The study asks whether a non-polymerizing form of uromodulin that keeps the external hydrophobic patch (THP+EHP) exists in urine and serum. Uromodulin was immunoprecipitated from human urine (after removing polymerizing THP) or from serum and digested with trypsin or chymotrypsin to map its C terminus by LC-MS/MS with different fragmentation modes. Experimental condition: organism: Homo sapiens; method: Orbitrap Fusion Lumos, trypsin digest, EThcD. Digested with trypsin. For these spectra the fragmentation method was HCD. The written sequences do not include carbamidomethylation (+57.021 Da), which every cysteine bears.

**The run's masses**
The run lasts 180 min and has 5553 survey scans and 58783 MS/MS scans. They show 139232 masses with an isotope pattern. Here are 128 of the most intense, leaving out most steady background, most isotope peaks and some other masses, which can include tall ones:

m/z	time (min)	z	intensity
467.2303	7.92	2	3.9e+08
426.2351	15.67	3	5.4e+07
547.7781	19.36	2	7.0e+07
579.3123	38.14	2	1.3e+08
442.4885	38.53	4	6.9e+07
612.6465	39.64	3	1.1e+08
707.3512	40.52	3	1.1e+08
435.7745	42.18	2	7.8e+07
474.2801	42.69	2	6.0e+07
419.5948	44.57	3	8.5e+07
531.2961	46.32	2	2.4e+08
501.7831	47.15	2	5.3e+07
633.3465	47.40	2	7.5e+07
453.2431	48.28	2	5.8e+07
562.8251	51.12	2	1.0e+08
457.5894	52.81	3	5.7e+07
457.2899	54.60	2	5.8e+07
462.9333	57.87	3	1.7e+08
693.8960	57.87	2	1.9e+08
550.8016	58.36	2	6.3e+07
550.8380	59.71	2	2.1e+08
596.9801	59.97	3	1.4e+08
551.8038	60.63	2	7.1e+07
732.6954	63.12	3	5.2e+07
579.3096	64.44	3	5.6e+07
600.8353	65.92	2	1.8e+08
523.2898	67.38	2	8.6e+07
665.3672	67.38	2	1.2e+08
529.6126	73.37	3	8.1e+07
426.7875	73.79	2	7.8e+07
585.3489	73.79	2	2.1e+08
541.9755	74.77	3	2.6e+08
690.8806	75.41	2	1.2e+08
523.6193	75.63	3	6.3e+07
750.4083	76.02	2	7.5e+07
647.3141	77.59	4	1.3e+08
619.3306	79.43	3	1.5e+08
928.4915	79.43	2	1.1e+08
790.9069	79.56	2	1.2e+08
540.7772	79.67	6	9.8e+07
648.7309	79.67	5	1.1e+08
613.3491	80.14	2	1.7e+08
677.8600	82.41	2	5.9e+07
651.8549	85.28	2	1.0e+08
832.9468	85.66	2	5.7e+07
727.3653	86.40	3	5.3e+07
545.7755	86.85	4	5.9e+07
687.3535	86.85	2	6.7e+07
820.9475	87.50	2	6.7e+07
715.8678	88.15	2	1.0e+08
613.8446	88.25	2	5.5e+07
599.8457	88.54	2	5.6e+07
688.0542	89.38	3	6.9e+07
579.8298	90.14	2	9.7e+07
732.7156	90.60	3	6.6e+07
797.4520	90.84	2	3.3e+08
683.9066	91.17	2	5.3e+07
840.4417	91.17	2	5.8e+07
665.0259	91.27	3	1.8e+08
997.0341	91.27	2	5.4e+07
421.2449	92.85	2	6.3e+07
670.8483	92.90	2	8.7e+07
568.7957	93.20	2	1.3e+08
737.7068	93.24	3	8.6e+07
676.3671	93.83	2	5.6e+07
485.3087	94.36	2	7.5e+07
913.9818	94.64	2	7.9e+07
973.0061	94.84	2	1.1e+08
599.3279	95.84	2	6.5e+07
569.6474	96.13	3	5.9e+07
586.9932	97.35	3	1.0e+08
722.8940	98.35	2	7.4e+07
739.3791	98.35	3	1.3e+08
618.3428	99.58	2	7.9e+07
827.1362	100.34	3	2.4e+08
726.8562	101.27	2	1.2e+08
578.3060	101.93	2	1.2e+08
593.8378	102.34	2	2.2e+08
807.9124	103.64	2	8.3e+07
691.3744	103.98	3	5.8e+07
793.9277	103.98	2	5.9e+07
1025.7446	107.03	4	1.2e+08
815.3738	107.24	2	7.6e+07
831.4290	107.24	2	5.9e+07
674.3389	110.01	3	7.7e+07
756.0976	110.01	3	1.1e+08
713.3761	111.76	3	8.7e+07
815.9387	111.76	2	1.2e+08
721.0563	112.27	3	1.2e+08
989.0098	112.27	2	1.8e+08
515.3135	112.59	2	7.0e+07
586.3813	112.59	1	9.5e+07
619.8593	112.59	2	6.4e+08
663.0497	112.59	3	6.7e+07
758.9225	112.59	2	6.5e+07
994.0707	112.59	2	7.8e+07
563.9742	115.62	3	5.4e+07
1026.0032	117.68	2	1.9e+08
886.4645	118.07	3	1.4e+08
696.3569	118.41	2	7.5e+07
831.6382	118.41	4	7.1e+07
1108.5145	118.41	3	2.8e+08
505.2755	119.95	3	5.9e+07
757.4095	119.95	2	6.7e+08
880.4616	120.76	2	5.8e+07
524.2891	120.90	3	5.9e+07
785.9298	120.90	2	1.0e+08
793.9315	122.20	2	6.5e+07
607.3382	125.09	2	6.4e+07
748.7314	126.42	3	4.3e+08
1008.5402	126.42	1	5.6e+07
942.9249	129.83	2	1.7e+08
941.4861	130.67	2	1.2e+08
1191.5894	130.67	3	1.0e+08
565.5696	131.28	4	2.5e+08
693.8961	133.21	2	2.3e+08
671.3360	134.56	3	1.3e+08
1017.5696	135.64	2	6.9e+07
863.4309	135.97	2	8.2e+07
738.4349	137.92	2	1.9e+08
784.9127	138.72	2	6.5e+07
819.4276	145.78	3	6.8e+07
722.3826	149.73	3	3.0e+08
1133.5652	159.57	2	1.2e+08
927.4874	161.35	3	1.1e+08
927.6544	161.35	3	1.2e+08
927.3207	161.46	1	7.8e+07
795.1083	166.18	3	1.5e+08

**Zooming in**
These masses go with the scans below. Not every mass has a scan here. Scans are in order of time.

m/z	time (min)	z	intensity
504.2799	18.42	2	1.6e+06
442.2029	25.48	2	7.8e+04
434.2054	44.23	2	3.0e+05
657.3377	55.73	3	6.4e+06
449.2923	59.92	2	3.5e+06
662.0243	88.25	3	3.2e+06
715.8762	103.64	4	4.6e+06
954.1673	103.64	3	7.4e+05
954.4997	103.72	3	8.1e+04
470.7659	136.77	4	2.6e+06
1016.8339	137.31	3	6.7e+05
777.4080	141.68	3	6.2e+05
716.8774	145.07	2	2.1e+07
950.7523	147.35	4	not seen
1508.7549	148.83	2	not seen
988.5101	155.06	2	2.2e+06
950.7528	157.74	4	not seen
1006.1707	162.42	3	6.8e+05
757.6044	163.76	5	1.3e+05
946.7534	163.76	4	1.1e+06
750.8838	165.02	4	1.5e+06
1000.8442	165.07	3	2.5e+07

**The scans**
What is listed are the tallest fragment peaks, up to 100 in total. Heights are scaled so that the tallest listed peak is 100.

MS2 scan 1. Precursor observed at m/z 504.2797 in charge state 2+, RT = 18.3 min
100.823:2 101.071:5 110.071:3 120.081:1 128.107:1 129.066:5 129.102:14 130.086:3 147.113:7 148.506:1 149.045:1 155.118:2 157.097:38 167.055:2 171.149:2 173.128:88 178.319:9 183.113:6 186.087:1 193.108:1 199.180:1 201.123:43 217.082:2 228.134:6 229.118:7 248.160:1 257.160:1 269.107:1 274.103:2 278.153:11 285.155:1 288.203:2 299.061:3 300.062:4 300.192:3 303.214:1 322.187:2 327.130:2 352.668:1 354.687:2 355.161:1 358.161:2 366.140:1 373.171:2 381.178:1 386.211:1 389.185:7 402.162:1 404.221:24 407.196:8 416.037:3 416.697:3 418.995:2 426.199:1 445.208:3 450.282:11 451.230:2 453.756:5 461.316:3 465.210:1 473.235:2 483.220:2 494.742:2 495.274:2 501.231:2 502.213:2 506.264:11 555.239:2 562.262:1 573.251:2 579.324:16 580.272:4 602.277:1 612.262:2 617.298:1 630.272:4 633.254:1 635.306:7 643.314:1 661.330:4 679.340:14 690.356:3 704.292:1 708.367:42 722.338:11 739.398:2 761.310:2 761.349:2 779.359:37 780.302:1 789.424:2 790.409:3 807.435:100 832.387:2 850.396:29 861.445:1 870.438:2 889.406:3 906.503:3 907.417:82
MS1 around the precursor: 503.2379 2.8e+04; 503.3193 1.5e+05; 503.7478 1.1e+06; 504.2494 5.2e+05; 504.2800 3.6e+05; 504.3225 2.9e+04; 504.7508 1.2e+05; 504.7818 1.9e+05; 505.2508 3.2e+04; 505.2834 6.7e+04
Peak annotations:
  147.113 y1+ +K
  303.214 y2+ +R
  450.282 y3+ +F
  579.324 y4+ +E
  708.367 y5+ +E
  354.687 y5++
  807.435 y6+ +V
  404.221 y6++
  906.503 y7+ +V
  453.756 y7++
  201.123 b2+ +TV
  300.192 b3+ +V
  861.445 b7+
  129.102 y1-H2O+
  130.086 y1-NH3+
  690.356 y5-H2O+
  789.424 y6-H2O+
  790.409 y6-NH3+
  183.113 b2-H2O+
  173.128 a2+
  495.274 precursor-H2O++
  229.118 internal VE
  358.161 internal VEE
  562.262 internal EEFR
  120.081 Imm-F
Leading candidate: TVVEEFRK
Probability correct: 99%
Apparently also in the isolation window: VGAGSEVEMK (2+), giving b2+ 157.097, b3+ 228.134, y2+ 278.153, b4+ 285.155, y3+ 407.196, b6+ 501.231, y4+ 506.264, y5+ 635.306, y6+ 722.338, y7+ 779.359, y8+ 850.396, y9+ 907.417

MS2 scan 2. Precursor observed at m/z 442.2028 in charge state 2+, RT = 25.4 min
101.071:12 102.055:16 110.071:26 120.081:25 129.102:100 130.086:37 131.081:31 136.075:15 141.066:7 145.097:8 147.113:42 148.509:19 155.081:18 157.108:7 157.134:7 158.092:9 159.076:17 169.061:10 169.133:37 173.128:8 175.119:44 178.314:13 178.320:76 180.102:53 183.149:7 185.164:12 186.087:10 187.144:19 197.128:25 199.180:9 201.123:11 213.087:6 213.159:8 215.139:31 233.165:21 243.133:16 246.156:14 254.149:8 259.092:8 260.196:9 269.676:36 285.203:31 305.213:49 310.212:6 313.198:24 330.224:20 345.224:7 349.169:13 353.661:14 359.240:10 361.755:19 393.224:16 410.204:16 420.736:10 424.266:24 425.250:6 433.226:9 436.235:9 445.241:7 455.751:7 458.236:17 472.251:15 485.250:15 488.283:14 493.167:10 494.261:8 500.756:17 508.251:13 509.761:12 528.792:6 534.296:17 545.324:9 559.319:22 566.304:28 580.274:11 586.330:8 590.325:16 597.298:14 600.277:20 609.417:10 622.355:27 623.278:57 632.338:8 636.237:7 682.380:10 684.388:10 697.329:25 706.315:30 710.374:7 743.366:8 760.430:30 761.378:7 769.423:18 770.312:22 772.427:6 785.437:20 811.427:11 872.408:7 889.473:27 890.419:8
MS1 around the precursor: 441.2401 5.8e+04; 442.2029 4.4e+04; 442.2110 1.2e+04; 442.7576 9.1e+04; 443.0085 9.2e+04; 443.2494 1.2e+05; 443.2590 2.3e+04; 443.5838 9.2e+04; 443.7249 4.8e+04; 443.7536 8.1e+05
Peak annotations:
  175.119 y1+ +R
  246.156 y2+ +A
  393.224 y3+ +F
  508.251 y4+ +D
  623.278 y5+ +D
  770.312 y6+ +M[Oxidation]
  157.108 y1-H2O+
  158.092 y1-NH3+
  706.315 y6-CH4SO+
  197.128 b2-CH4SO+
  410.204 precursor-CH4SO++
  120.081 Imm-F
Leading candidate: LM[Oxidation]DDFAR
Probability correct: 90%

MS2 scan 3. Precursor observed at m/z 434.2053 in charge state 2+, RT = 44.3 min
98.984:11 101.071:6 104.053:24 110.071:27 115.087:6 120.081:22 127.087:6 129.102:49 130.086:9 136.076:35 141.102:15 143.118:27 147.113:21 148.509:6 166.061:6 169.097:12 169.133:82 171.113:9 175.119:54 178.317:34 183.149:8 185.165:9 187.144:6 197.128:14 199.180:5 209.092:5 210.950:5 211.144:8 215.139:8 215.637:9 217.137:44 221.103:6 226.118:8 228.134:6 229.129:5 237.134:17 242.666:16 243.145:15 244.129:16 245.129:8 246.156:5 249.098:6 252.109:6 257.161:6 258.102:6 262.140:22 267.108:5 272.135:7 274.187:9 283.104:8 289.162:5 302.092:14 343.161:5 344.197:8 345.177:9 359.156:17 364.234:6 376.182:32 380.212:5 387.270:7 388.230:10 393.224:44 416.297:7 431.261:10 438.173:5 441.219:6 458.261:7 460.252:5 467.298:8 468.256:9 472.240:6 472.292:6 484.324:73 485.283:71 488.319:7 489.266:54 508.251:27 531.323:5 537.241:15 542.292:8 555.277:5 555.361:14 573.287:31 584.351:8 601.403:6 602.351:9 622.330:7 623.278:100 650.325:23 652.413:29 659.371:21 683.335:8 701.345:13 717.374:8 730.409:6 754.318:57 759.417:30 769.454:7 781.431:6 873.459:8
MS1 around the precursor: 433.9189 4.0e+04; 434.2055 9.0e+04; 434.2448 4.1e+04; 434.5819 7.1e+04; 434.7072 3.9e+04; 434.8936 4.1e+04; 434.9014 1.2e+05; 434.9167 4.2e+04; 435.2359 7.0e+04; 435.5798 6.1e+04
Compared with scan 2, the neutral mass is about 16.00 Da lighter. Recurring here: that scan's y1+, y2+, y3+, y4+ and y5+. Moved by the same mass: scan 2's y6+ to 754.318.
Peak annotations:
  175.119 y1+ +R
  246.156 y2+ +A
  393.224 y3+ +F
  508.251 y4+ +D
  623.278 y5+ +D
  754.318 y6+ +M
  245.129 b2+ +LM
  229.129 y2-NH3+
  217.137 a2+
  104.053 Imm-M
  120.081 Imm-F
Leading candidate: LMDDFAR
Probability correct: 99%

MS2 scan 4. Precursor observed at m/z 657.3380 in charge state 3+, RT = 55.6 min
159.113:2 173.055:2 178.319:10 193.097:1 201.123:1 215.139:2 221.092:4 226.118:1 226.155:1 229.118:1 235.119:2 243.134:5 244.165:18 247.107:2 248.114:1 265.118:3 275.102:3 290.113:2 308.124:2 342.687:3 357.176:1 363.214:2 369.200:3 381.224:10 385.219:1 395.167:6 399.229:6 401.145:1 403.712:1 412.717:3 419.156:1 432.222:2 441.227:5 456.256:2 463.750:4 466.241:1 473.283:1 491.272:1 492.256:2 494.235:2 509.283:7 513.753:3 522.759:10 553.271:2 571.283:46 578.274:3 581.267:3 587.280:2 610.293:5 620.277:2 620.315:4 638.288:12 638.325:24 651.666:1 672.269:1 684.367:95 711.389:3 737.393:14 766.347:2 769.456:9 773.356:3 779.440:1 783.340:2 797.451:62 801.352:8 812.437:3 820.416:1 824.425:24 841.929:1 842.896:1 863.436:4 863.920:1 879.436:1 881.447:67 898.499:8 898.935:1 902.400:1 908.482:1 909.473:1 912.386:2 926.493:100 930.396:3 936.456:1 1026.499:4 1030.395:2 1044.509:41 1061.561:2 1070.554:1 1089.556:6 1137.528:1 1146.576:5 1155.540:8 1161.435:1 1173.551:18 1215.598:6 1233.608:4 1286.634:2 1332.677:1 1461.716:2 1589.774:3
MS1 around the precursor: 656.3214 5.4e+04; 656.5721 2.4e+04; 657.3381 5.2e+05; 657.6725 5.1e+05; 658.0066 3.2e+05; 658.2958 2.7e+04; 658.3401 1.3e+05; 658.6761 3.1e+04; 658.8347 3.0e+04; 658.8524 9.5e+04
Peak annotations:
  244.165 y2+ +PK
  381.224 y3+ +H
  509.283 y4+ +Q
  638.325 y5+ +E
  737.393 y6+ +V
  369.200 y6++
  824.425 y7+ +S
  412.717 y7++
  881.447 y8+ +G
  441.227 y8++
  1044.509 y9+ +Y
  522.759 y9++
  1173.551 y10+ +E
  587.280 y10++
  1286.634 y11+ +L
  385.219 b3+ +RVE
  456.256 b4+ +A
  571.283 b5+ +D
  684.367 b6+ +L
  342.687 b6++
  797.451 b7+ +L
  399.229 b7++
  926.493 b8+ +E
  463.750 b8++
  1089.556 b9+ +Y
  1146.576 b10+ +G
  1233.608 b11+ +S
  1332.677 b12+ +V
  1461.716 b13+ +E
  1589.774 b14+ +Q
  863.920 b15++ +H
  226.155 y2-H2O+
  363.214 y3-H2O+
  491.272 y4-H2O+
  492.256 y4-NH3+
  620.315 y5-H2O+
  403.712 y7-H2O++
  863.436 y8-H2O+
  432.222 y8-H2O++
  1026.499 y9-H2O+
  513.753 y9-H2O++
  1155.540 y10-H2O+
  578.274 y10-H2O++
  898.935 y16-NH3++
  553.271 b5-H2O+
  779.440 b7-H2O+
  908.482 b8-H2O+
  909.473 b8-NH3+
  1215.598 b11-H2O+
  769.456 a7+
  898.499 a8+
  1061.561 a9+
  651.666 precursor-NH3+++
  193.097 internal YG-CO
  201.123 internal VE-CO
  215.139 internal LE-CO
  221.092 internal YG
  229.118 internal VE
  235.119 internal HP
  243.134 internal LE
  290.113 internal YGS-H2O
  308.124 internal YGS
  357.176 internal VEQ
  395.167 internal EQH
  494.235 internal VEQH
Leading candidate: RVEADLLEYGSVEQHPK
Probability correct: 99%

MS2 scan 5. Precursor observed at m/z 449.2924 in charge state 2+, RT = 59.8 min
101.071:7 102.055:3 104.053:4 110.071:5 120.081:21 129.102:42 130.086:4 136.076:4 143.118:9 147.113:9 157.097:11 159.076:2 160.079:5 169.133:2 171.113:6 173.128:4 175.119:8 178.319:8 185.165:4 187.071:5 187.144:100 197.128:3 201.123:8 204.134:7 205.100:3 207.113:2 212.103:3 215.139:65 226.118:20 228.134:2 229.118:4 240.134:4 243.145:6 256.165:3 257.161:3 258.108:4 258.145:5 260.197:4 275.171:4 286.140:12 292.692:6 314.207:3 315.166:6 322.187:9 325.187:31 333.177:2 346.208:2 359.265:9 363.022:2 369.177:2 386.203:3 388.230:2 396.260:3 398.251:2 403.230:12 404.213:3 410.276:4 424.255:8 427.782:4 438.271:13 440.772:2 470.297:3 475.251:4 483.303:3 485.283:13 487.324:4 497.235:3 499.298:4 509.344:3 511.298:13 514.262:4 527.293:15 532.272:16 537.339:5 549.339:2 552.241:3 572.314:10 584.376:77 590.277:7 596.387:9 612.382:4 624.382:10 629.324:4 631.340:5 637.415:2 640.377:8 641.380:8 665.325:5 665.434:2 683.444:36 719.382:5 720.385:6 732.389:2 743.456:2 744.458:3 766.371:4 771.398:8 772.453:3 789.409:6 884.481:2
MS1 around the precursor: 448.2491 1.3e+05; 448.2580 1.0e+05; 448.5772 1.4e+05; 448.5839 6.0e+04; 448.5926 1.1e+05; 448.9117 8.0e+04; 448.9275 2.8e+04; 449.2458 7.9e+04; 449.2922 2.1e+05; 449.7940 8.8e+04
Peak annotations:
  147.113 y1+ +K
  260.197 y2+ +L
  359.265 y3+ +V
  487.324 y4+ +Q
  584.376 y5+ +P
  292.692 y5++
  683.444 y6+ +V
  215.139 b2+ +TL
  314.207 b3+ +V
  129.102 y1-H2O+
  130.086 y1-NH3+
  470.297 y4-NH3+
  197.128 b2-H2O+
  187.144 a2+
  325.187 internal VPQ
  424.255 internal VPQV
  438.271 internal LVPQ
  101.071 Imm-Q
Leading candidate: TLVPQVLK
Probability correct: 85%
Competing matches: TIVPQVLK (prob. 15%)
Apparently also in the isolation window: RLPSGLFSPNVR (3+), giving y1+ 175.119, y3+ 388.230, y4+ 485.283, b5+ 511.298, y5+ 572.314, b6+ 624.382, y6+ 719.382

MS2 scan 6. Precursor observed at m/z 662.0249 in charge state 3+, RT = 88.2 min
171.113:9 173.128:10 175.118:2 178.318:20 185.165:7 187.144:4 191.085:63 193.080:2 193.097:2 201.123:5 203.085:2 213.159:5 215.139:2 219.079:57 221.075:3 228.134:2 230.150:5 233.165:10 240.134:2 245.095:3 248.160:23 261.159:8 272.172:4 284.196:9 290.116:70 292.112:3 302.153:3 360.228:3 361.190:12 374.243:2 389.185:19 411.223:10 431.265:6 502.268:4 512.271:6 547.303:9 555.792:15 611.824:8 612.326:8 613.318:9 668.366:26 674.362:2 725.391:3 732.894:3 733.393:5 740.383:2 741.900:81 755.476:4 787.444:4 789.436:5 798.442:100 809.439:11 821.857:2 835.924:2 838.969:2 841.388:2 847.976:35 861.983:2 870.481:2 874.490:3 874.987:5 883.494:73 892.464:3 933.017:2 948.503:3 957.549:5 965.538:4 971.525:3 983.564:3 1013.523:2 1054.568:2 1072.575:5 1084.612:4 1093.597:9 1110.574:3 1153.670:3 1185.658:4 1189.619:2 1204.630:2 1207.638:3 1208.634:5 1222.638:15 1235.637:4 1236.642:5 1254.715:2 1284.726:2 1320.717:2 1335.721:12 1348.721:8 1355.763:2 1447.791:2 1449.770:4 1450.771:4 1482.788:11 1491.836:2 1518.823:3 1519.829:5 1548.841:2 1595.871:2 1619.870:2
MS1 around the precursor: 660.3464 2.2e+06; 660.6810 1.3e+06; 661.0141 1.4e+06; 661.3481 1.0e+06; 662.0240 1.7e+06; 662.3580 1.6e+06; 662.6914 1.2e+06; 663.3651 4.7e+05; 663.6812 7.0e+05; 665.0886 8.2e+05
Peak annotations:
  248.160 y2+ +TK
  411.223 y3+ +Y
  512.271 y4+ +T
  613.318 y5+ +T
  809.439 y7+ +PV
  965.538 y8+ +R
  1093.597 y9+ +Q
  547.303 y9++
  1222.638 y10+ +E
  611.824 y10++
  1335.721 y11+ +I
  668.366 y11++
  1482.788 y12+ +F
  741.900 y12++
  1595.871 y13+ +I
  798.442 y13++
  847.976 y14++ +V
  883.494 y15++ +A
  219.079 b2+ +SM
  290.116 b3+ +A
  389.185 b4+ +V
  502.268 b5+ +I
  230.150 y2-H2O+
  1204.630 y10-H2O+
  732.894 y12-H2O++
  733.393 y12-NH3++
  789.436 y13-H2O++
  838.969 y14-H2O++
  874.490 y15-H2O++
  874.987 y15-NH3++
  191.085 a2+
  361.190 a4+
  171.113 internal AV
  173.128 internal VT-CO
  185.165 internal VI-CO
  201.123 internal VT
  203.085 internal MA
  213.159 internal VI
  233.165 internal IF-CO
  261.159 internal IF
  284.196 internal AVI
  302.153 internal MAV
  360.228 internal VIF
  374.243 internal IFI
  431.265 internal AVIF
  612.326 y10++ isotope
Leading candidate: SMAVIFIEQRPVTTYTK
Probability correct: 99%

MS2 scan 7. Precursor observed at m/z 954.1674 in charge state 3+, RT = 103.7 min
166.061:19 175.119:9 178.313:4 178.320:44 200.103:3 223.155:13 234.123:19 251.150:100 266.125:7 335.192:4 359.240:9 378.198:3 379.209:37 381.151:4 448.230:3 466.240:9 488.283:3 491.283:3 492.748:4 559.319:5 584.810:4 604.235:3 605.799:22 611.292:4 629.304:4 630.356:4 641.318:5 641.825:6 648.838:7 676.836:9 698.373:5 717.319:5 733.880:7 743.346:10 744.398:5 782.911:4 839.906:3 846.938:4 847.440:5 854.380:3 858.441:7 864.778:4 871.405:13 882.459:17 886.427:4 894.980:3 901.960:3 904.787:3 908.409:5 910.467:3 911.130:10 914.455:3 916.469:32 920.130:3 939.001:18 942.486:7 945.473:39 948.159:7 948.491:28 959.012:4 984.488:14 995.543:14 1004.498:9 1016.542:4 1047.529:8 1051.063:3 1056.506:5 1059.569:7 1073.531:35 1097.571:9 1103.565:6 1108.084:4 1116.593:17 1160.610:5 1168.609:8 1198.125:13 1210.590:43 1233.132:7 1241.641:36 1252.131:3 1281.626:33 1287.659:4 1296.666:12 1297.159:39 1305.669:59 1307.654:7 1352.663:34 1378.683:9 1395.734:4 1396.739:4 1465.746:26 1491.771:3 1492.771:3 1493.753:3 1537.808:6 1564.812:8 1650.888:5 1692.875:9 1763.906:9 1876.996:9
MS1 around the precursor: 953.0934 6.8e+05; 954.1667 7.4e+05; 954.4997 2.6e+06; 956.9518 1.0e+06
Peak annotations:
  175.119 y1+ +R
  359.240 y3+ +AL
  488.283 y4+ +E
  559.319 y5+ +A
  630.356 y6+ +A
  744.398 y7+ +N
  858.441 y8+ +N
  945.473 y9+ +S
  1073.531 y10+ +Q
  1210.590 y11+ +H
  605.799 y11++
  1281.626 y12+ +A
  641.318 y12++
  1352.663 y13+ +A
  676.836 y13++
  1465.746 y14+ +L
  1564.812 y15+ +V
  782.911 y15++
  1692.875 y16+ +Q
  846.938 y16++
  1763.906 y17+ +A
  882.459 y17++
  1876.996 y18+ +L
  939.001 y18++
  995.543 y19++ +I
  1059.569 y20++ +Q
  1116.593 y21++ +N
  1198.125 y22++ +Y
  1241.641 y23++ +S
  1305.669 y24++ +Q
  916.469 y25+++ +H
  251.150 b2+ +LH
  379.209 b3+ +Q
  466.240 b4+ +S
  629.304 b5+ +Y
  743.346 b6+ +N
  871.405 b7+ +Q
  984.488 b8+ +I
  492.748 b8++
  1097.571 b9+ +L
  1168.609 b10+ +A
  584.810 b10++
  1296.666 b11+ +Q
  648.838 b11++
  1395.734 b12+ +V
  698.373 b12++
  1650.888 b15+ +LAA
  1056.506 y10-NH3+
  1051.063 y20-NH3++
  1108.084 y21-NH3++
  1233.132 y23-NH3++
  1297.159 y24-NH3++
  448.230 b4-H2O+
  611.292 b5-H2O+
  854.380 b7-NH3+
  223.155 a2+
  948.159 precursor-H2O+++
  948.491 precursor-NH3+++
  200.103 internal AQ
  266.125 internal HQ
  641.825 y12++ isotope
  847.440 y16++ isotope
  1396.739 b12+ isotope
Leading candidate: LHQSYNQILAQVLAAHQSNNAAEALR
Probability correct: 99%

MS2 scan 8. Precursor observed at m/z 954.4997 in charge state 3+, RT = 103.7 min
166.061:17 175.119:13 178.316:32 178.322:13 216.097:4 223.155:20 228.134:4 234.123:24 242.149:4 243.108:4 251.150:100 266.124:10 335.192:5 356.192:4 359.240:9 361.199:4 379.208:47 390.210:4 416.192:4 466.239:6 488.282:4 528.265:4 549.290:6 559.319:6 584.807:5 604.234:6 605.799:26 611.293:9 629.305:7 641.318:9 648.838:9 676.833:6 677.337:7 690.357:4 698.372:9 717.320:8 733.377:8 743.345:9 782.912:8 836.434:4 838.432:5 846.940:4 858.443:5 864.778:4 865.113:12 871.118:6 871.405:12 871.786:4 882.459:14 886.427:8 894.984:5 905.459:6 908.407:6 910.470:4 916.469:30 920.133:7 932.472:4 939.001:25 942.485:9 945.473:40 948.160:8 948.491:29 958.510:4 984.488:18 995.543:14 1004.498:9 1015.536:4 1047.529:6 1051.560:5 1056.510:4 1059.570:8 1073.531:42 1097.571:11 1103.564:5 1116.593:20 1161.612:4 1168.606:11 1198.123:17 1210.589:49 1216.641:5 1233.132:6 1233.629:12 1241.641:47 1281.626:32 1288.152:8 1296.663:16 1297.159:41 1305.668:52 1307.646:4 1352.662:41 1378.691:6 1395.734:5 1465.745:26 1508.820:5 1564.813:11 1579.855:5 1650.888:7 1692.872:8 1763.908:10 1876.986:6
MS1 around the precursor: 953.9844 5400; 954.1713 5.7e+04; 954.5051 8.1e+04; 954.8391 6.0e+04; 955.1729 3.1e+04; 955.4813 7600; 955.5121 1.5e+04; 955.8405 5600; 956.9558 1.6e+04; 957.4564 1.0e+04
Peak annotations:
  175.119 y1+ +R
  359.240 y3+ +AL
  488.282 y4+ +E
  559.319 y5+ +A
  858.443 y8+ +NNA
  945.473 y9+ +S
  1073.531 y10+ +Q
  1210.589 y11+ +H
  605.799 y11++
  1281.626 y12+ +A
  641.318 y12++
  1352.662 y13+ +A
  676.833 y13++
  1465.745 y14+ +L
  733.377 y14++
  1564.813 y15+ +V
  782.912 y15++
  1692.872 y16+ +Q
  846.940 y16++
  1763.908 y17+ +A
  882.459 y17++
  1876.986 y18+ +L
  939.001 y18++
  995.543 y19++ +I
  1059.570 y20++ +Q
  1116.593 y21++ +N
  1198.123 y22++ +Y
  1241.641 y23++ +S
  1305.668 y24++ +Q
  916.469 y25+++ +H
  251.150 b2+ +LH
  379.208 b3+ +Q
  466.239 b4+ +S
  629.305 b5+ +Y
  743.345 b6+ +N
  871.405 b7+ +Q
  984.488 b8+ +I
  1097.571 b9+ +L
  549.290 b9++
  1168.606 b10+ +A
  584.807 b10++
  1296.663 b11+ +Q
  648.838 b11++
  1395.734 b12+ +V
  698.372 b12++
  1508.820 b13+ +L
  1579.855 b14+ +A
  1650.888 b15+ +A
  958.510 b17++ +HQ
  1056.510 y10-NH3+
  528.265 y10-H2O++
  838.432 y16-NH3++
  1233.132 y23-NH3++
  1297.159 y24-NH3++
  361.199 b3-H2O+
  611.293 b5-H2O+
  223.155 a2+
  948.160 precursor-H2O+++
  948.491 precursor-NH3+++
  216.097 internal QS
  228.134 internal QV
  242.149 internal QI
  243.108 internal NQ
  266.124 internal HQ
  356.192 internal NQI
  677.337 y13++ isotope
  1233.629 y23-NH3++ isotope
Leading candidate: LHQSYNQILAQVLAAHQSNNAAEALR at M+1
Probability correct: 99%

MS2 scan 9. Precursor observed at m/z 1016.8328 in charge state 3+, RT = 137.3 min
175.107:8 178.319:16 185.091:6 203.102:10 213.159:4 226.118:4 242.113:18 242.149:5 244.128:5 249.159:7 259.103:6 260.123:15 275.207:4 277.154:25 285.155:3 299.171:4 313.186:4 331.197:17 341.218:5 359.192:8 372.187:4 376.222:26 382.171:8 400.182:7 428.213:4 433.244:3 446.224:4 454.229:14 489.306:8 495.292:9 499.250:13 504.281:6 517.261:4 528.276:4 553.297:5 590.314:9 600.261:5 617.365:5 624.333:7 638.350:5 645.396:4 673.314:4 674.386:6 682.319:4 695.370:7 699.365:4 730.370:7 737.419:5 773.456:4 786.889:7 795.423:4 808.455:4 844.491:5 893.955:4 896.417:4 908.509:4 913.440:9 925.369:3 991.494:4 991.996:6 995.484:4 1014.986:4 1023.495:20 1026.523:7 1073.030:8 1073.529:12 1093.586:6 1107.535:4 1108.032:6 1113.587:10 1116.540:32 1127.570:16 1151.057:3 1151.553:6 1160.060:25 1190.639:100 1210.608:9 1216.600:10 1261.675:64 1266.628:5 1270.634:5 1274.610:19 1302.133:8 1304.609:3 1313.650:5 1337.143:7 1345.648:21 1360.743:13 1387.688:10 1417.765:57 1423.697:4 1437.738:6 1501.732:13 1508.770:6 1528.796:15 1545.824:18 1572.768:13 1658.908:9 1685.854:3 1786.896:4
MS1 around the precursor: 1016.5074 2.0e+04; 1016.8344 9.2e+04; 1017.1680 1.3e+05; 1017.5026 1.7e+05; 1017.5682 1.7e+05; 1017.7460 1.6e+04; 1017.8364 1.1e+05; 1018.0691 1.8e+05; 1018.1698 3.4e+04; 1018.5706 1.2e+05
Peak annotations:
  275.207 y2+ +KK
  495.292 y4+ +GY
  624.333 y5+ +E
  695.370 y6+ +A
  913.440 y7+ +W[Dioxidation]
  1026.523 y8+ +L
  1127.570 y9+ +T
  1274.610 y10+ +M[Oxidation]
  1387.688 y11+ +L
  1501.732 y12+ +N
  1572.768 y13+ +A
  786.889 y13++
  1685.854 y14+ +L
  1786.896 y15+ +T
  893.955 y15++
  1023.495 y18++ +GSD
  1073.030 y19++ +V
  1116.540 y20++ +S
  1160.060 y21++ +S
  1216.600 y22++ +L
  1302.133 y24++ +GN
  1345.648 y25++ +S
  1423.697 y27++ +GV
  203.102 b2+ +TT
  260.123 b3+ +G
  359.192 b4+ +V
  446.224 b5+ +S
  730.370 b8+ +GNL
  896.417 y7-NH3+
  1210.608 y10-CH4SO+
  1437.738 y12-CH4SO+
  1508.770 y13-CH4SO+
  991.494 y18-CH4SO++
  1014.986 y18-NH3++
  1107.535 y20-H2O++
  1108.032 y20-NH3++
  1151.057 y21-H2O++
  1151.553 y21-NH3++
  1313.650 y25-CH4SO++
  1337.143 y25-NH3++
  185.091 b2-H2O+
  242.113 b3-H2O+
  428.213 b5-H2O+
  600.261 b7-NH3+
  175.107 a2+
  331.197 a4+
  226.118 internal GVS-H2O
  244.128 internal GVS
  259.103 internal SGN
  285.155 internal GNL
  299.171 internal LAN
  372.187 internal SGNL
  991.996 y18-CH4SO++ isotope
  1073.529 y19++ isotope
Leading candidate: TTGVSGNLSSVGSDTLANLM[Oxidation]TLW[Dioxidation]AEGYKK
Probability correct: 90%

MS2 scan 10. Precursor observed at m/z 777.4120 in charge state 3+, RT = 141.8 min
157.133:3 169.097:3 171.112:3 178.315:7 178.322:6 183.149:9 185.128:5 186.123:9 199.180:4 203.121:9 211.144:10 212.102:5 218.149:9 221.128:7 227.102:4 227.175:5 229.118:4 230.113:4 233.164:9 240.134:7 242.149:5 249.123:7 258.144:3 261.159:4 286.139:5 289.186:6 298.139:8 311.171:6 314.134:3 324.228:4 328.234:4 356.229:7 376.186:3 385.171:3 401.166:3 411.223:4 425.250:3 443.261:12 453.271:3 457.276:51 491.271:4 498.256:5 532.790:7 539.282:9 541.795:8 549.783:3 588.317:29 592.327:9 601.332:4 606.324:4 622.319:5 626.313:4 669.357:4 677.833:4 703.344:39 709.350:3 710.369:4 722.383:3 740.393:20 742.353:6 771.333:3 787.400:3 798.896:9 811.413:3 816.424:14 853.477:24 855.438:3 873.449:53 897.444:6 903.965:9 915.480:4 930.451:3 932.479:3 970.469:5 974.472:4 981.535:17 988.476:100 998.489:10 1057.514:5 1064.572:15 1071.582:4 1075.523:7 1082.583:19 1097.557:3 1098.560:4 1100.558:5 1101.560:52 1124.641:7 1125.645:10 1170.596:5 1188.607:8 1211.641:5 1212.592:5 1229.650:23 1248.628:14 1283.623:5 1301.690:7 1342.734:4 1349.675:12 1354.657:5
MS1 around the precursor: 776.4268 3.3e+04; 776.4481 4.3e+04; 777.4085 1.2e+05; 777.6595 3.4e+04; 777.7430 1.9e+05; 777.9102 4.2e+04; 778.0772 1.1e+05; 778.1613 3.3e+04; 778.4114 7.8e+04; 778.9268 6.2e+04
Peak annotations:
  218.149 y2+ +AK
  289.186 y3+ +A
  457.276 y5+ +PA
  588.317 y6+ +M
  703.344 y7+ +D
  816.424 y8+ +L
  873.449 y9+ +G
  988.476 y10+ +D
  1101.560 y11+ +I
  1248.628 y12+ +F
  1349.675 y13+ +T
  186.123 b2+ +GK
  356.229 b4+ +GI
  443.261 b5+ +S
  669.357 b7+ +PE
  740.393 b8+ +A
  853.477 b9+ +L
  981.535 b10+ +Q
  491.271 b10++
  1082.583 b11+ +T
  541.795 b11++
  1229.650 b12+ +F
  1342.734 b13+ +I
  855.438 y9-H2O+
  970.469 y10-H2O+
  787.400 y15-NH3++
  169.097 b2-NH3+
  425.250 b5-H2O+
  722.383 b8-H2O+
  1064.572 b11-H2O+
  532.790 b11-H2O++
  1211.641 b12-H2O+
  606.324 b12-H2O++
  328.234 a4+
  157.133 internal AL-CO
  171.112 internal GI
  185.128 internal AL
  212.102 internal QT-H2O
  221.128 internal TF-CO
  227.102 internal PE
  229.118 internal ID
  230.113 internal QT
  233.164 internal FI-CO
  240.134 internal PAA
  242.149 internal LQ
  249.123 internal TF
  258.144 internal GIS
  261.159 internal FI
  286.139 internal IDG
  298.139 internal PEA
  311.171 internal PAAA
  314.134 internal SPE
  376.186 internal FID
  385.171 internal SPEA
  401.166 internal DGLD
  411.223 internal PEAL
  539.282 internal PEALQ
Leading candidate: GKGISPEALQTFIDGLDMPAAAK
Probability correct: 90%

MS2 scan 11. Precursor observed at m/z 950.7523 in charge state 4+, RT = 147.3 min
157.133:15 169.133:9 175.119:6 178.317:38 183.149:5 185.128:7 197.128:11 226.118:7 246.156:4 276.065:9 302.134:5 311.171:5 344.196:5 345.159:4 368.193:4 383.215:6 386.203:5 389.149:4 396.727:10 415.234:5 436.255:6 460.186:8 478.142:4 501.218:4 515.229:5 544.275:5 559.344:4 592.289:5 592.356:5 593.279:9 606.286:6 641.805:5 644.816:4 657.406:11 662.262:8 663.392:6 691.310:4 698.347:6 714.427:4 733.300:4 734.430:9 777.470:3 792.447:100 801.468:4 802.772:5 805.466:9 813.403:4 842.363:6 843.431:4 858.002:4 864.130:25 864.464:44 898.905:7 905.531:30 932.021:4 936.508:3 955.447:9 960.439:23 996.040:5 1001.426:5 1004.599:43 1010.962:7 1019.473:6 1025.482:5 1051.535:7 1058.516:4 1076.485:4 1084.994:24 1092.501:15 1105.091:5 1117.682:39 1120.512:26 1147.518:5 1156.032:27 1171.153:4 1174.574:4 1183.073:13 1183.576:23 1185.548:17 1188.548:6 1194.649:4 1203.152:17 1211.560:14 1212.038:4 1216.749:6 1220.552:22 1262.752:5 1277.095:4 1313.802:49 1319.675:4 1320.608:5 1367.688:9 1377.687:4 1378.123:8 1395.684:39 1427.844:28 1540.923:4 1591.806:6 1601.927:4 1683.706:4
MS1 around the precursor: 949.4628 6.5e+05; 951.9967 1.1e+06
Peak annotations:
  175.119 y1+ +R
  246.156 y2+ +A
  383.215 y3+ +H
  792.447 y7+
  396.727 y7++
  905.531 y8+ +L
  1004.599 y9+ +V
  1117.682 y10+ +I
  559.344 y10++
  1216.749 y11+ +V
  1313.802 y12+ +P
  657.406 y12++
  1427.844 y13+ +N
  714.427 y13++
  1540.923 y14+ +I
  858.002 y16++ +SS
  996.040 y18++ +EM[Oxidation]
  1105.091 y20++ +FA
  1203.152 y22++ +PV
  185.128 b2+ +AL
  345.159 b3+ +C
  460.186 b4+ +D
  662.262 b6+ +MA
  733.300 b7+ +A
  960.439 b9+ +AR
  1185.548 b11+ +PQ
  593.279 b11++
  641.805 b12++ +P
  1395.684 b13+ +I
  698.347 b13++
  1591.806 b15+ +PV
  1171.153 y22-CH4SO++
  1194.649 y22-NH3++
  1377.687 b13-H2O+
  157.133 a2+
  1367.688 a13+
  169.133 internal PV-CO
  197.128 internal PV
  226.118 internal PQ
  276.065 internal CD
  311.171 internal NPV
  344.196 internal PVF
  389.149 internal LCD
  415.234 internal PVFA
  436.255 internal PQPI
  478.142 internal CDMA
  544.275 internal PVFAE
  691.310 internal PVFAEM[Oxidation]
Leading candidate: ALCDMAAARPQPIPVFAEM[Oxidation]SSINPVIVLPQALHAR
Probability correct: 99%

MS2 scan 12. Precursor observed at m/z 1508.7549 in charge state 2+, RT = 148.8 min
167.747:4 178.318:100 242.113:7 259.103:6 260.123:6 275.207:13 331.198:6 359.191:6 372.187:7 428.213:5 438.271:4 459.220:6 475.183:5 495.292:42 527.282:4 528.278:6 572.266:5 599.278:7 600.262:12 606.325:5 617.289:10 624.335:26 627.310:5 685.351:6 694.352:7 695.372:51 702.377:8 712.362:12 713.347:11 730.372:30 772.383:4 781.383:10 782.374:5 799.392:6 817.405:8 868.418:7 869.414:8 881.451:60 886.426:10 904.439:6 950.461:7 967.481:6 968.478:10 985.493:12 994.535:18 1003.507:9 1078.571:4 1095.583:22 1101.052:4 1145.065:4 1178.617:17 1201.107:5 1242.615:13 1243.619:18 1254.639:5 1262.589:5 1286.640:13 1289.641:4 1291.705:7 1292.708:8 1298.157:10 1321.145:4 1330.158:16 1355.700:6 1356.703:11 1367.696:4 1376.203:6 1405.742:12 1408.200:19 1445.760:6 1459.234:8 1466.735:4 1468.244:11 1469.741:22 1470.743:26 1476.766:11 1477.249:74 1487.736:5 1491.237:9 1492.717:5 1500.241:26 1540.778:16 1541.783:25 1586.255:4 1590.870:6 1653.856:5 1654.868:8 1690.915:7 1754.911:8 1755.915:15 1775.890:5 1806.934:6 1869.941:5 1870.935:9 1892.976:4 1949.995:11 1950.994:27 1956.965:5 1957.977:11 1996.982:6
Relative to scan 9, this peptide measures about 31.98 Da lighter. The peaks in common include scan 9's b3+, b4+, b8+, y2+, y4+, y5+ and y6+. Shifted by that mass: that scan's y7+ to 881.451, y8+ to 994.535, y9+ to 1095.583, y10+ to 1242.615, y11+ to 1355.700.
Peak annotations:
  275.207 y2+ +KK
  438.271 y3+ +Y
  495.292 y4+ +G
  624.335 y5+ +E
  695.372 y6+ +A
  881.451 y7+ +W
  994.535 y8+ +L
  1095.583 y9+ +T
  1242.615 y10+ +M[Oxidation]
  1355.700 y11+ +L
  1469.741 y12+ +N
  1540.778 y13+ +A
  1653.856 y14+ +L
  1754.911 y15+ +T
  1869.941 y16+ +D
  1956.965 y17+ +S
  260.123 b3+ +TTG
  359.191 b4+ +V
  617.289 b7+ +SGN
  730.372 b8+ +L
  817.405 b9+ +S
  904.439 b10+ +S
  1003.507 b11+ +V
  1262.589 b14+ +GSD
  606.325 y5-H2O+
  1178.617 y10-CH4SO+
  1291.705 y11-CH4SO+
  1405.742 y12-CH4SO+
  1690.915 y15-CH4SO+
  1892.976 y17-CH4SO+
  1949.995 y18-CH4SO+
  1996.982 y18-NH3+
  1321.145 y25-NH3++
  242.113 b3-H2O+
  428.213 b5-H2O+
  599.278 b7-H2O+
  600.262 b7-NH3+
  712.362 b8-H2O+
  713.347 b8-NH3+
  799.392 b9-H2O+
  886.426 b10-H2O+
  985.493 b11-H2O+
  331.198 a4+
  702.377 a8+
  1500.241 precursor-NH3++
  259.103 internal SGN
  372.187 internal SGNL
  1243.619 y10+ isotope
  1292.708 y11-CH4SO+ isotope
  1356.703 y11+ isotope
  1470.743 y12+ isotope
  1541.783 y13+ isotope
  1654.868 y14+ isotope
  1755.915 y15+ isotope
  1870.935 y16+ isotope
  1957.977 y17+ isotope
Leading candidate: TTGVSGNLSSVGSDTLANLM[Oxidation]TLWAEGYKK
Probability correct: 99%

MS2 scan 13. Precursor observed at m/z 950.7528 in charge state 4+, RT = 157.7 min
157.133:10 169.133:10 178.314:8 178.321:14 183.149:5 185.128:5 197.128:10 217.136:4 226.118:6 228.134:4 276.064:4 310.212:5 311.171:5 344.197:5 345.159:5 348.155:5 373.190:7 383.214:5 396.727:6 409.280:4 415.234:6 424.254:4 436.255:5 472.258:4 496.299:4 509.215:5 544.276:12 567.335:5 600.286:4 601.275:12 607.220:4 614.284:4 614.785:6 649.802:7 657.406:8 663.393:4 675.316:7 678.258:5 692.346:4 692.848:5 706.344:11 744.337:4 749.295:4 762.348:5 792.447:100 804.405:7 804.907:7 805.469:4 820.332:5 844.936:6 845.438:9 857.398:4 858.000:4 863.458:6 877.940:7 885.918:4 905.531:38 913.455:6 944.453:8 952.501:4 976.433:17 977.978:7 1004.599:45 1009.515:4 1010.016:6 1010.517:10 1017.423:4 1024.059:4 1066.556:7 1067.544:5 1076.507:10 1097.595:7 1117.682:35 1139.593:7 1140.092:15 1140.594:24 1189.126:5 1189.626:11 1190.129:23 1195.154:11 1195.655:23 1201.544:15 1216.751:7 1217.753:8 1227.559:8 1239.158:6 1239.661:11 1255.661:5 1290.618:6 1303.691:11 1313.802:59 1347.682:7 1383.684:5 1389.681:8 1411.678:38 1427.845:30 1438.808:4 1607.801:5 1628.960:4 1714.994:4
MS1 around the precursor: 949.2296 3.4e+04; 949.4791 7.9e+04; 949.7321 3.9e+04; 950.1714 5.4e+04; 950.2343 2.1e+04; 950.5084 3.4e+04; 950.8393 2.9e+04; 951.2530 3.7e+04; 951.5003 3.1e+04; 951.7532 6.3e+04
Same precursor as scan 11, but 10 min later. A modification may sit on another residue here, which would move the fragments between the two sites. The peaks in common include that scan's y8+, y9+, y10+, y11+, y12+, y12++, y13+ and y16++.
Peak annotations:
  383.214 y3+ +HAR
  496.299 y4+ +L
  567.335 y5+ +A
  792.447 y7+ +PQ
  396.727 y7++
  905.531 y8+ +L
  1004.599 y9+ +V
  1117.682 y10+ +I
  1216.751 y11+ +V
  1313.802 y12+ +P
  657.406 y12++
  1427.845 y13+ +N
  1714.994 y16+ +SSI
  858.000 y16++
  1195.154 y22++
  185.128 b2+ +AL
  345.159 b3+ +C
  607.220 b5+ +DM[Oxidation]
  678.258 b6+ +A
  749.295 b7+ +A
  820.332 b8+ +A
  976.433 b9+ +R
  1201.544 b11+ +PQ
  601.275 b11++
  649.802 b12++ +P
  1411.678 b13+ +I
  706.344 b13++
  1607.801 b15+ +PV
  804.405 b15++
  877.940 b16++ +F
  913.455 b17++ +A
  977.978 b18++ +E
  1347.682 b13-CH4SO+
  1389.681 b26-H2O++
  157.133 a2+
  1383.684 a13+
  169.133 internal PV-CO
  197.128 internal PV
  226.118 internal PQ
  228.134 internal IN
  276.064 internal CD
  310.212 internal IPV
  311.171 internal NPV
  344.197 internal PVF
  348.155 internal FAE
  409.280 internal PVIV
  415.234 internal PVFA
  424.254 internal INPV
  436.255 internal PQPI
  544.276 internal PVFAE
  675.316 internal PVFAEM
  804.907 b15++ isotope
  1195.655 y22++ isotope
  1217.753 y11+ isotope
Leading candidate: ALCDM[Oxidation]AAARPQPIPVFAEMSSINPVIVLPQALHAR
Probability correct: 99%

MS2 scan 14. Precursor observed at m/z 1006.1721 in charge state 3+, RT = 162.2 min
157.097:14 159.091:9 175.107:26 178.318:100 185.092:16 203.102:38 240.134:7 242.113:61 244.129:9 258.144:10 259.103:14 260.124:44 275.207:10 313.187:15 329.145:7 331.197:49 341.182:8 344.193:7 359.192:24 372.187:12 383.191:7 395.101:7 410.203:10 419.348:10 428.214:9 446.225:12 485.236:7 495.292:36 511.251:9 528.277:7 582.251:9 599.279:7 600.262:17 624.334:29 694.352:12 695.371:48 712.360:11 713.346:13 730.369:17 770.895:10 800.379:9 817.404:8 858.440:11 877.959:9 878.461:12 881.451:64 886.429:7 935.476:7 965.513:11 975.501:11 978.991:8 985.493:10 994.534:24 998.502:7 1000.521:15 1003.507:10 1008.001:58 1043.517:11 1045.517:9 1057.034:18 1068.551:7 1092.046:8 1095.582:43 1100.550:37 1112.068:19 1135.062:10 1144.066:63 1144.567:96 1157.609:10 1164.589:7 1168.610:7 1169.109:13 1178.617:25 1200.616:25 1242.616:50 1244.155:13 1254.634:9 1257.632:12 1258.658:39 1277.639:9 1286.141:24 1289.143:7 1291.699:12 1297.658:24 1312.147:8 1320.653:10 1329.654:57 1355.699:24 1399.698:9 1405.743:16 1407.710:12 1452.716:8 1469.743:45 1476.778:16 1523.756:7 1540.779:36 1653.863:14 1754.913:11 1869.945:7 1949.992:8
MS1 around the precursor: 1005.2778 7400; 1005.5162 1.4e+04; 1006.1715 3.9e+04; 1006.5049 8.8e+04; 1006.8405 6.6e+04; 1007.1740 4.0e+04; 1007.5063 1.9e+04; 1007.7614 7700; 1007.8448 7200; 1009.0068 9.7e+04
Same neutral mass as scan 12, at another charge, but 13 min later. Shared peaks include scan 12's y9+, y10+, y11+, y12+, y13+, y14+, y15+ and y16+.
Peak annotations:
  275.207 y2+ +KK
  495.292 y4+ +GY
  624.334 y5+ +E
  695.371 y6+ +A
  881.451 y7+ +W
  994.534 y8+ +L
  1095.582 y9+ +T
  1242.616 y10+ +M[Oxidation]
  1355.699 y11+ +L
  1469.743 y12+ +N
  1540.779 y13+ +A
  770.895 y13++
  1653.863 y14+ +L
  1754.913 y15+ +T
  877.959 y15++
  1869.945 y16+ +D
  935.476 y16++
  978.991 y17++ +S
  1057.034 y19++ +VG
  1100.550 y20++ +S
  1144.066 y21++ +S
  1200.616 y22++ +L
  1257.632 y23++ +N
  1286.141 y24++ +G
  1329.654 y25++ +S
  1407.710 y27++ +GV
  203.102 b2+ +TT
  260.124 b3+ +G
  359.192 b4+ +V
  446.225 b5+ +S
  730.369 b8+ +GNL
  817.404 b9+ +S
  1003.507 b11+ +SV
  1178.617 y10-CH4SO+
  1291.699 y11-CH4SO+
  1405.743 y12-CH4SO+
  1452.716 y12-NH3+
  1476.778 y13-CH4SO+
  1523.756 y13-NH3+
  1949.992 y18-CH4SO+
  998.502 y18-H2O++
  1068.551 y20-CH4SO++
  1092.046 y20-NH3++
  1112.068 y21-CH4SO++
  1135.062 y21-H2O++
  1168.610 y22-CH4SO++
  1297.658 y25-CH4SO++
  1320.653 y25-H2O++
  185.092 b2-H2O+
  242.113 b3-H2O+
  341.182 b4-H2O+
  428.214 b5-H2O+
  485.236 b6-H2O+
  599.279 b7-H2O+
  600.262 b7-NH3+
  712.360 b8-H2O+
  713.346 b8-NH3+
  800.379 b9-NH3+
  886.429 b10-H2O+
  985.493 b11-H2O+
  175.107 a2+
  331.197 a4+
  157.097 internal GV
  240.134 internal TGV-H2O
  244.129 internal GVS
  258.144 internal TGV
  259.103 internal SGN
  372.187 internal SGNL
  159.091 Imm-W
  878.461 y15++ isotope
  1144.567 y21++ isotope
  1169.109 y22-CH4SO++ isotope
Leading candidate: TTGVSGNLSSVGSDTLANLM[Oxidation]TLWAEGYKK
Probability correct: 99%

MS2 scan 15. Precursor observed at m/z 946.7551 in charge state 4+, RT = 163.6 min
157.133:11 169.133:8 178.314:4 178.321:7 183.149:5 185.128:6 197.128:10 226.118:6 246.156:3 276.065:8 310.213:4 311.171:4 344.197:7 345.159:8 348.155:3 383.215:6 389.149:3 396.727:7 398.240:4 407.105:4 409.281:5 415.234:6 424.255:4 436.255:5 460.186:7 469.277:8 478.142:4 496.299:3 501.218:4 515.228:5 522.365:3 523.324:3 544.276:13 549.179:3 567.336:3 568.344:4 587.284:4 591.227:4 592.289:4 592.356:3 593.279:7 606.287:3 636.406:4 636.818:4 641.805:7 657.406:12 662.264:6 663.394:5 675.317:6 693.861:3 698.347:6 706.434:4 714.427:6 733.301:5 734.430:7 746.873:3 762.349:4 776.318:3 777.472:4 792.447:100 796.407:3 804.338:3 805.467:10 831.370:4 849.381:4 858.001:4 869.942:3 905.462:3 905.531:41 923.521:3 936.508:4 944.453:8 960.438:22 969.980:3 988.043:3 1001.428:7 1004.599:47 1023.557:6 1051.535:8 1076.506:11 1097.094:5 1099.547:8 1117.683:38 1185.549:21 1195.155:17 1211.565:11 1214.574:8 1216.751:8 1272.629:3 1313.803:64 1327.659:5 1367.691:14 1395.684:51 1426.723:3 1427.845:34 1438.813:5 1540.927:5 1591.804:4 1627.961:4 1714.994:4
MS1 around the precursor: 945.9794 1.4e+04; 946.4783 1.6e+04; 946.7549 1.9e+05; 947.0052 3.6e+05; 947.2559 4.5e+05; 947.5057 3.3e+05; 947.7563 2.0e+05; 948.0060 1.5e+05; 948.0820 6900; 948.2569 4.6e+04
Compared with scan 11, the neutral mass is about 15.99 Da lighter. The peaks in common include scan 11's y10+, y11+, y12+, y12++, y13+, y13++, y14+ and y16++. Shifted by that mass, divided by the ion's charge: scan 11's y18++ to 988.043, y20++ to 1097.094, y22++ to 1195.155.
Peak annotations:
  246.156 y2+ +AR
  383.215 y3+ +H
  496.299 y4+ +L
  567.336 y5+ +A
  792.447 y7+ +PQ
  396.727 y7++
  905.531 y8+ +L
  1004.599 y9+ +V
  1117.683 y10+ +I
  1216.751 y11+ +V
  1313.803 y12+ +P
  657.406 y12++
  1427.845 y13+ +N
  714.427 y13++
  1540.927 y14+ +I
  1627.961 y15+ +S
  1714.994 y16+ +S
  858.001 y16++
  923.521 y17++ +M
  988.043 y18++ +E
  1023.557 y19++ +A
  1097.094 y20++ +F
  1195.155 y22++ +PV
  185.128 b2+ +AL
  345.159 b3+ +C
  460.186 b4+ +D
  591.227 b5+ +M
  662.264 b6+ +A
  733.301 b7+ +A
  804.338 b8+ +A
  960.438 b9+ +R
  1185.549 b11+ +PQ
  593.279 b11++
  641.805 b12++ +P
  1395.684 b13+ +I
  698.347 b13++
  746.873 b14++ +P
  1591.804 b15+ +V
  796.407 b15++
  869.942 b16++ +F
  905.462 b17++ +A
  969.980 b18++ +E
  157.133 a2+
  1367.691 a13+
  169.133 internal PV-CO
  197.128 internal PV
  226.118 internal PQ
  276.065 internal CD
  310.213 internal IPV
  311.171 internal NPV
  344.197 internal PVF
  348.155 internal FAE
  389.149 internal LCD
  407.105 internal CDM
  409.281 internal PVIV
  415.234 internal PVFA
  424.255 internal INPV
  436.255 internal PQPI
  478.142 internal CDMA
  522.365 internal PVIVL
  544.276 internal PVFAE
  675.317 internal PVFAEM
Leading candidate: ALCDMAAARPQPIPVFAEMSSINPVIVLPQALHAR
Probability correct: 99%

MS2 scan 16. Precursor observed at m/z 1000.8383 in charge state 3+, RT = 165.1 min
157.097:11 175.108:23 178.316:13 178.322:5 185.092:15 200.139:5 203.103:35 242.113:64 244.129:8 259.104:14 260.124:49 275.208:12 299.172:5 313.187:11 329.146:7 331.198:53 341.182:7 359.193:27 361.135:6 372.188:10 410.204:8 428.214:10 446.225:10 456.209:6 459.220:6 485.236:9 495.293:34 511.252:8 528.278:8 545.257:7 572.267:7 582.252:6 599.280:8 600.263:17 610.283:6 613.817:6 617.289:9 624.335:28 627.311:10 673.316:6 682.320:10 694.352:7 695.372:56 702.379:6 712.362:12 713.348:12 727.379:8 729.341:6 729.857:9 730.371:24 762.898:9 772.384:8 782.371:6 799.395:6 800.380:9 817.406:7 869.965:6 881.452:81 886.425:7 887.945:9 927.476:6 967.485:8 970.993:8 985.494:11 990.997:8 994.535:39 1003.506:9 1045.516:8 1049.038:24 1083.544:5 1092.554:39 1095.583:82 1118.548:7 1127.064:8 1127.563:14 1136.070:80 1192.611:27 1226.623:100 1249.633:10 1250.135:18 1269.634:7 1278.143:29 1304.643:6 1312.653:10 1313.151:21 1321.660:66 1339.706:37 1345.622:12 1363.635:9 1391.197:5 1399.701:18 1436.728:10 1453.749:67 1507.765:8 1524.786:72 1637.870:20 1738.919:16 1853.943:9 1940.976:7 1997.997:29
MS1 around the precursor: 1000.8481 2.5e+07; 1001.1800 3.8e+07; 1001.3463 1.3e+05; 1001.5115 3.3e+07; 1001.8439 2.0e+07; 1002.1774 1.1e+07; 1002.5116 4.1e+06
Compared with scan 14, this peptide measures about 16.00 Da lighter. Recurring here: that scan's b11+, y2+, y4+, y5+, y6+, y7+, y8+ and y9+. Moved by the same mass, divided by the ion's charge: that scan's y10+ to 1226.623, y11+ to 1339.706, y12+ to 1453.749, y13+ to 1524.786, y13++ to 762.898.
Peak annotations:
  275.208 y2+ +KK
  495.293 y4+ +GY
  624.335 y5+ +E
  695.372 y6+ +A
  881.452 y7+ +W
  994.535 y8+ +L
  1095.583 y9+ +T
  1226.623 y10+ +M
  613.817 y10++
  1339.706 y11+ +L
  1453.749 y12+ +N
  727.379 y12++
  1524.786 y13+ +A
  762.898 y13++
  1637.870 y14+ +L
  1738.919 y15+ +T
  869.965 y15++
  1853.943 y16+ +D
  927.476 y16++
  1940.976 y17+ +S
  970.993 y17++
  1997.997 y18+ +G
  1049.038 y19++ +V
  1092.554 y20++ +S
  1136.070 y21++ +S
  1192.611 y22++ +L
  1249.633 y23++ +N
  1278.143 y24++ +G
  1321.660 y25++ +S
  1399.701 y27++ +GV
  203.103 b2+ +TT
  260.124 b3+ +G
  359.193 b4+ +V
  446.225 b5+ +S
  617.289 b7+ +GN
  730.371 b8+ +L
  817.406 b9+ +S
  1003.506 b11+ +SV
  1363.635 b15+
  1436.728 y12-NH3+
  1507.765 y13-NH3+
  990.997 y18-NH3++
  1083.544 y20-H2O++
  1127.064 y21-H2O++
  1127.563 y21-NH3++
  1269.634 y24-NH3++
  1312.653 y25-H2O++
  1313.151 y25-NH3++
  1391.197 y27-NH3++
  185.092 b2-H2O+
  242.113 b3-H2O+
  341.182 b4-H2O+
  428.214 b5-H2O+
  485.236 b6-H2O+
  599.280 b7-H2O+
  600.263 b7-NH3+
  712.362 b8-H2O+
  713.348 b8-NH3+
  799.395 b9-H2O+
  800.380 b9-NH3+
  886.425 b10-H2O+
  985.494 b11-H2O+
  1345.622 b15-H2O+
  175.108 a2+
  331.198 a4+
  702.379 a8+
  157.097 internal GV
  244.129 internal GVS
  259.104 internal SGN
  299.172 internal LAN
  361.135 internal GSDT
  372.188 internal SGNL
  1250.135 y23++ isotope
Leading candidate: TTGVSGNLSSVGSDTLANLMTLWAEGYKK
Probability correct: 99%

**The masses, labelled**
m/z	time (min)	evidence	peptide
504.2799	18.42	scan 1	TVVEEFRK
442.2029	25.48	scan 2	LM[Oxidation]DDFAR
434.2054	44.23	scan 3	LMDDFAR
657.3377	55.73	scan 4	RVEADLLEYGSVEQHPK
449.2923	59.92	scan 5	TLVPQVLK
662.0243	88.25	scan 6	SMAVIFIEQRPVTTYTK
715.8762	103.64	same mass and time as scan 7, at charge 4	LHQSYNQILAQVLAAHQSNNAAEALR
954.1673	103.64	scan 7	LHQSYNQILAQVLAAHQSNNAAEALR
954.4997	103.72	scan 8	LHQSYNQILAQVLAAHQSNNAAEALR at M+1
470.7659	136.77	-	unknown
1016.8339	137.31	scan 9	TTGVSGNLSSVGSDTLANLM[Oxidation]TLW[Dioxidation]AEGYKK
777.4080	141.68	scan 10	GKGISPEALQTFIDGLDMPAAAK
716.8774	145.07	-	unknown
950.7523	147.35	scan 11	ALCDMAAARPQPIPVFAEM[Oxidation]SSINPVIVLPQALHAR
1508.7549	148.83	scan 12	TTGVSGNLSSVGSDTLANLM[Oxidation]TLWAEGYKK
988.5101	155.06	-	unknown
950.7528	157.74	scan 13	ALCDM[Oxidation]AAARPQPIPVFAEMSSINPVIVLPQALHAR
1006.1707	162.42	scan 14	TTGVSGNLSSVGSDTLANLM[Oxidation]TLWAEGYKK
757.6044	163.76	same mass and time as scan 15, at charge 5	ALCDMAAARPQPIPVFAEMSSINPVIVLPQALHAR
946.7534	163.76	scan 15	ALCDMAAARPQPIPVFAEMSSINPVIVLPQALHAR
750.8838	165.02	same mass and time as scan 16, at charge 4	TTGVSGNLSSVGSDTLANLMTLWAEGYKK
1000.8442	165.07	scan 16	TTGVSGNLSSVGSDTLANLMTLWAEGYKK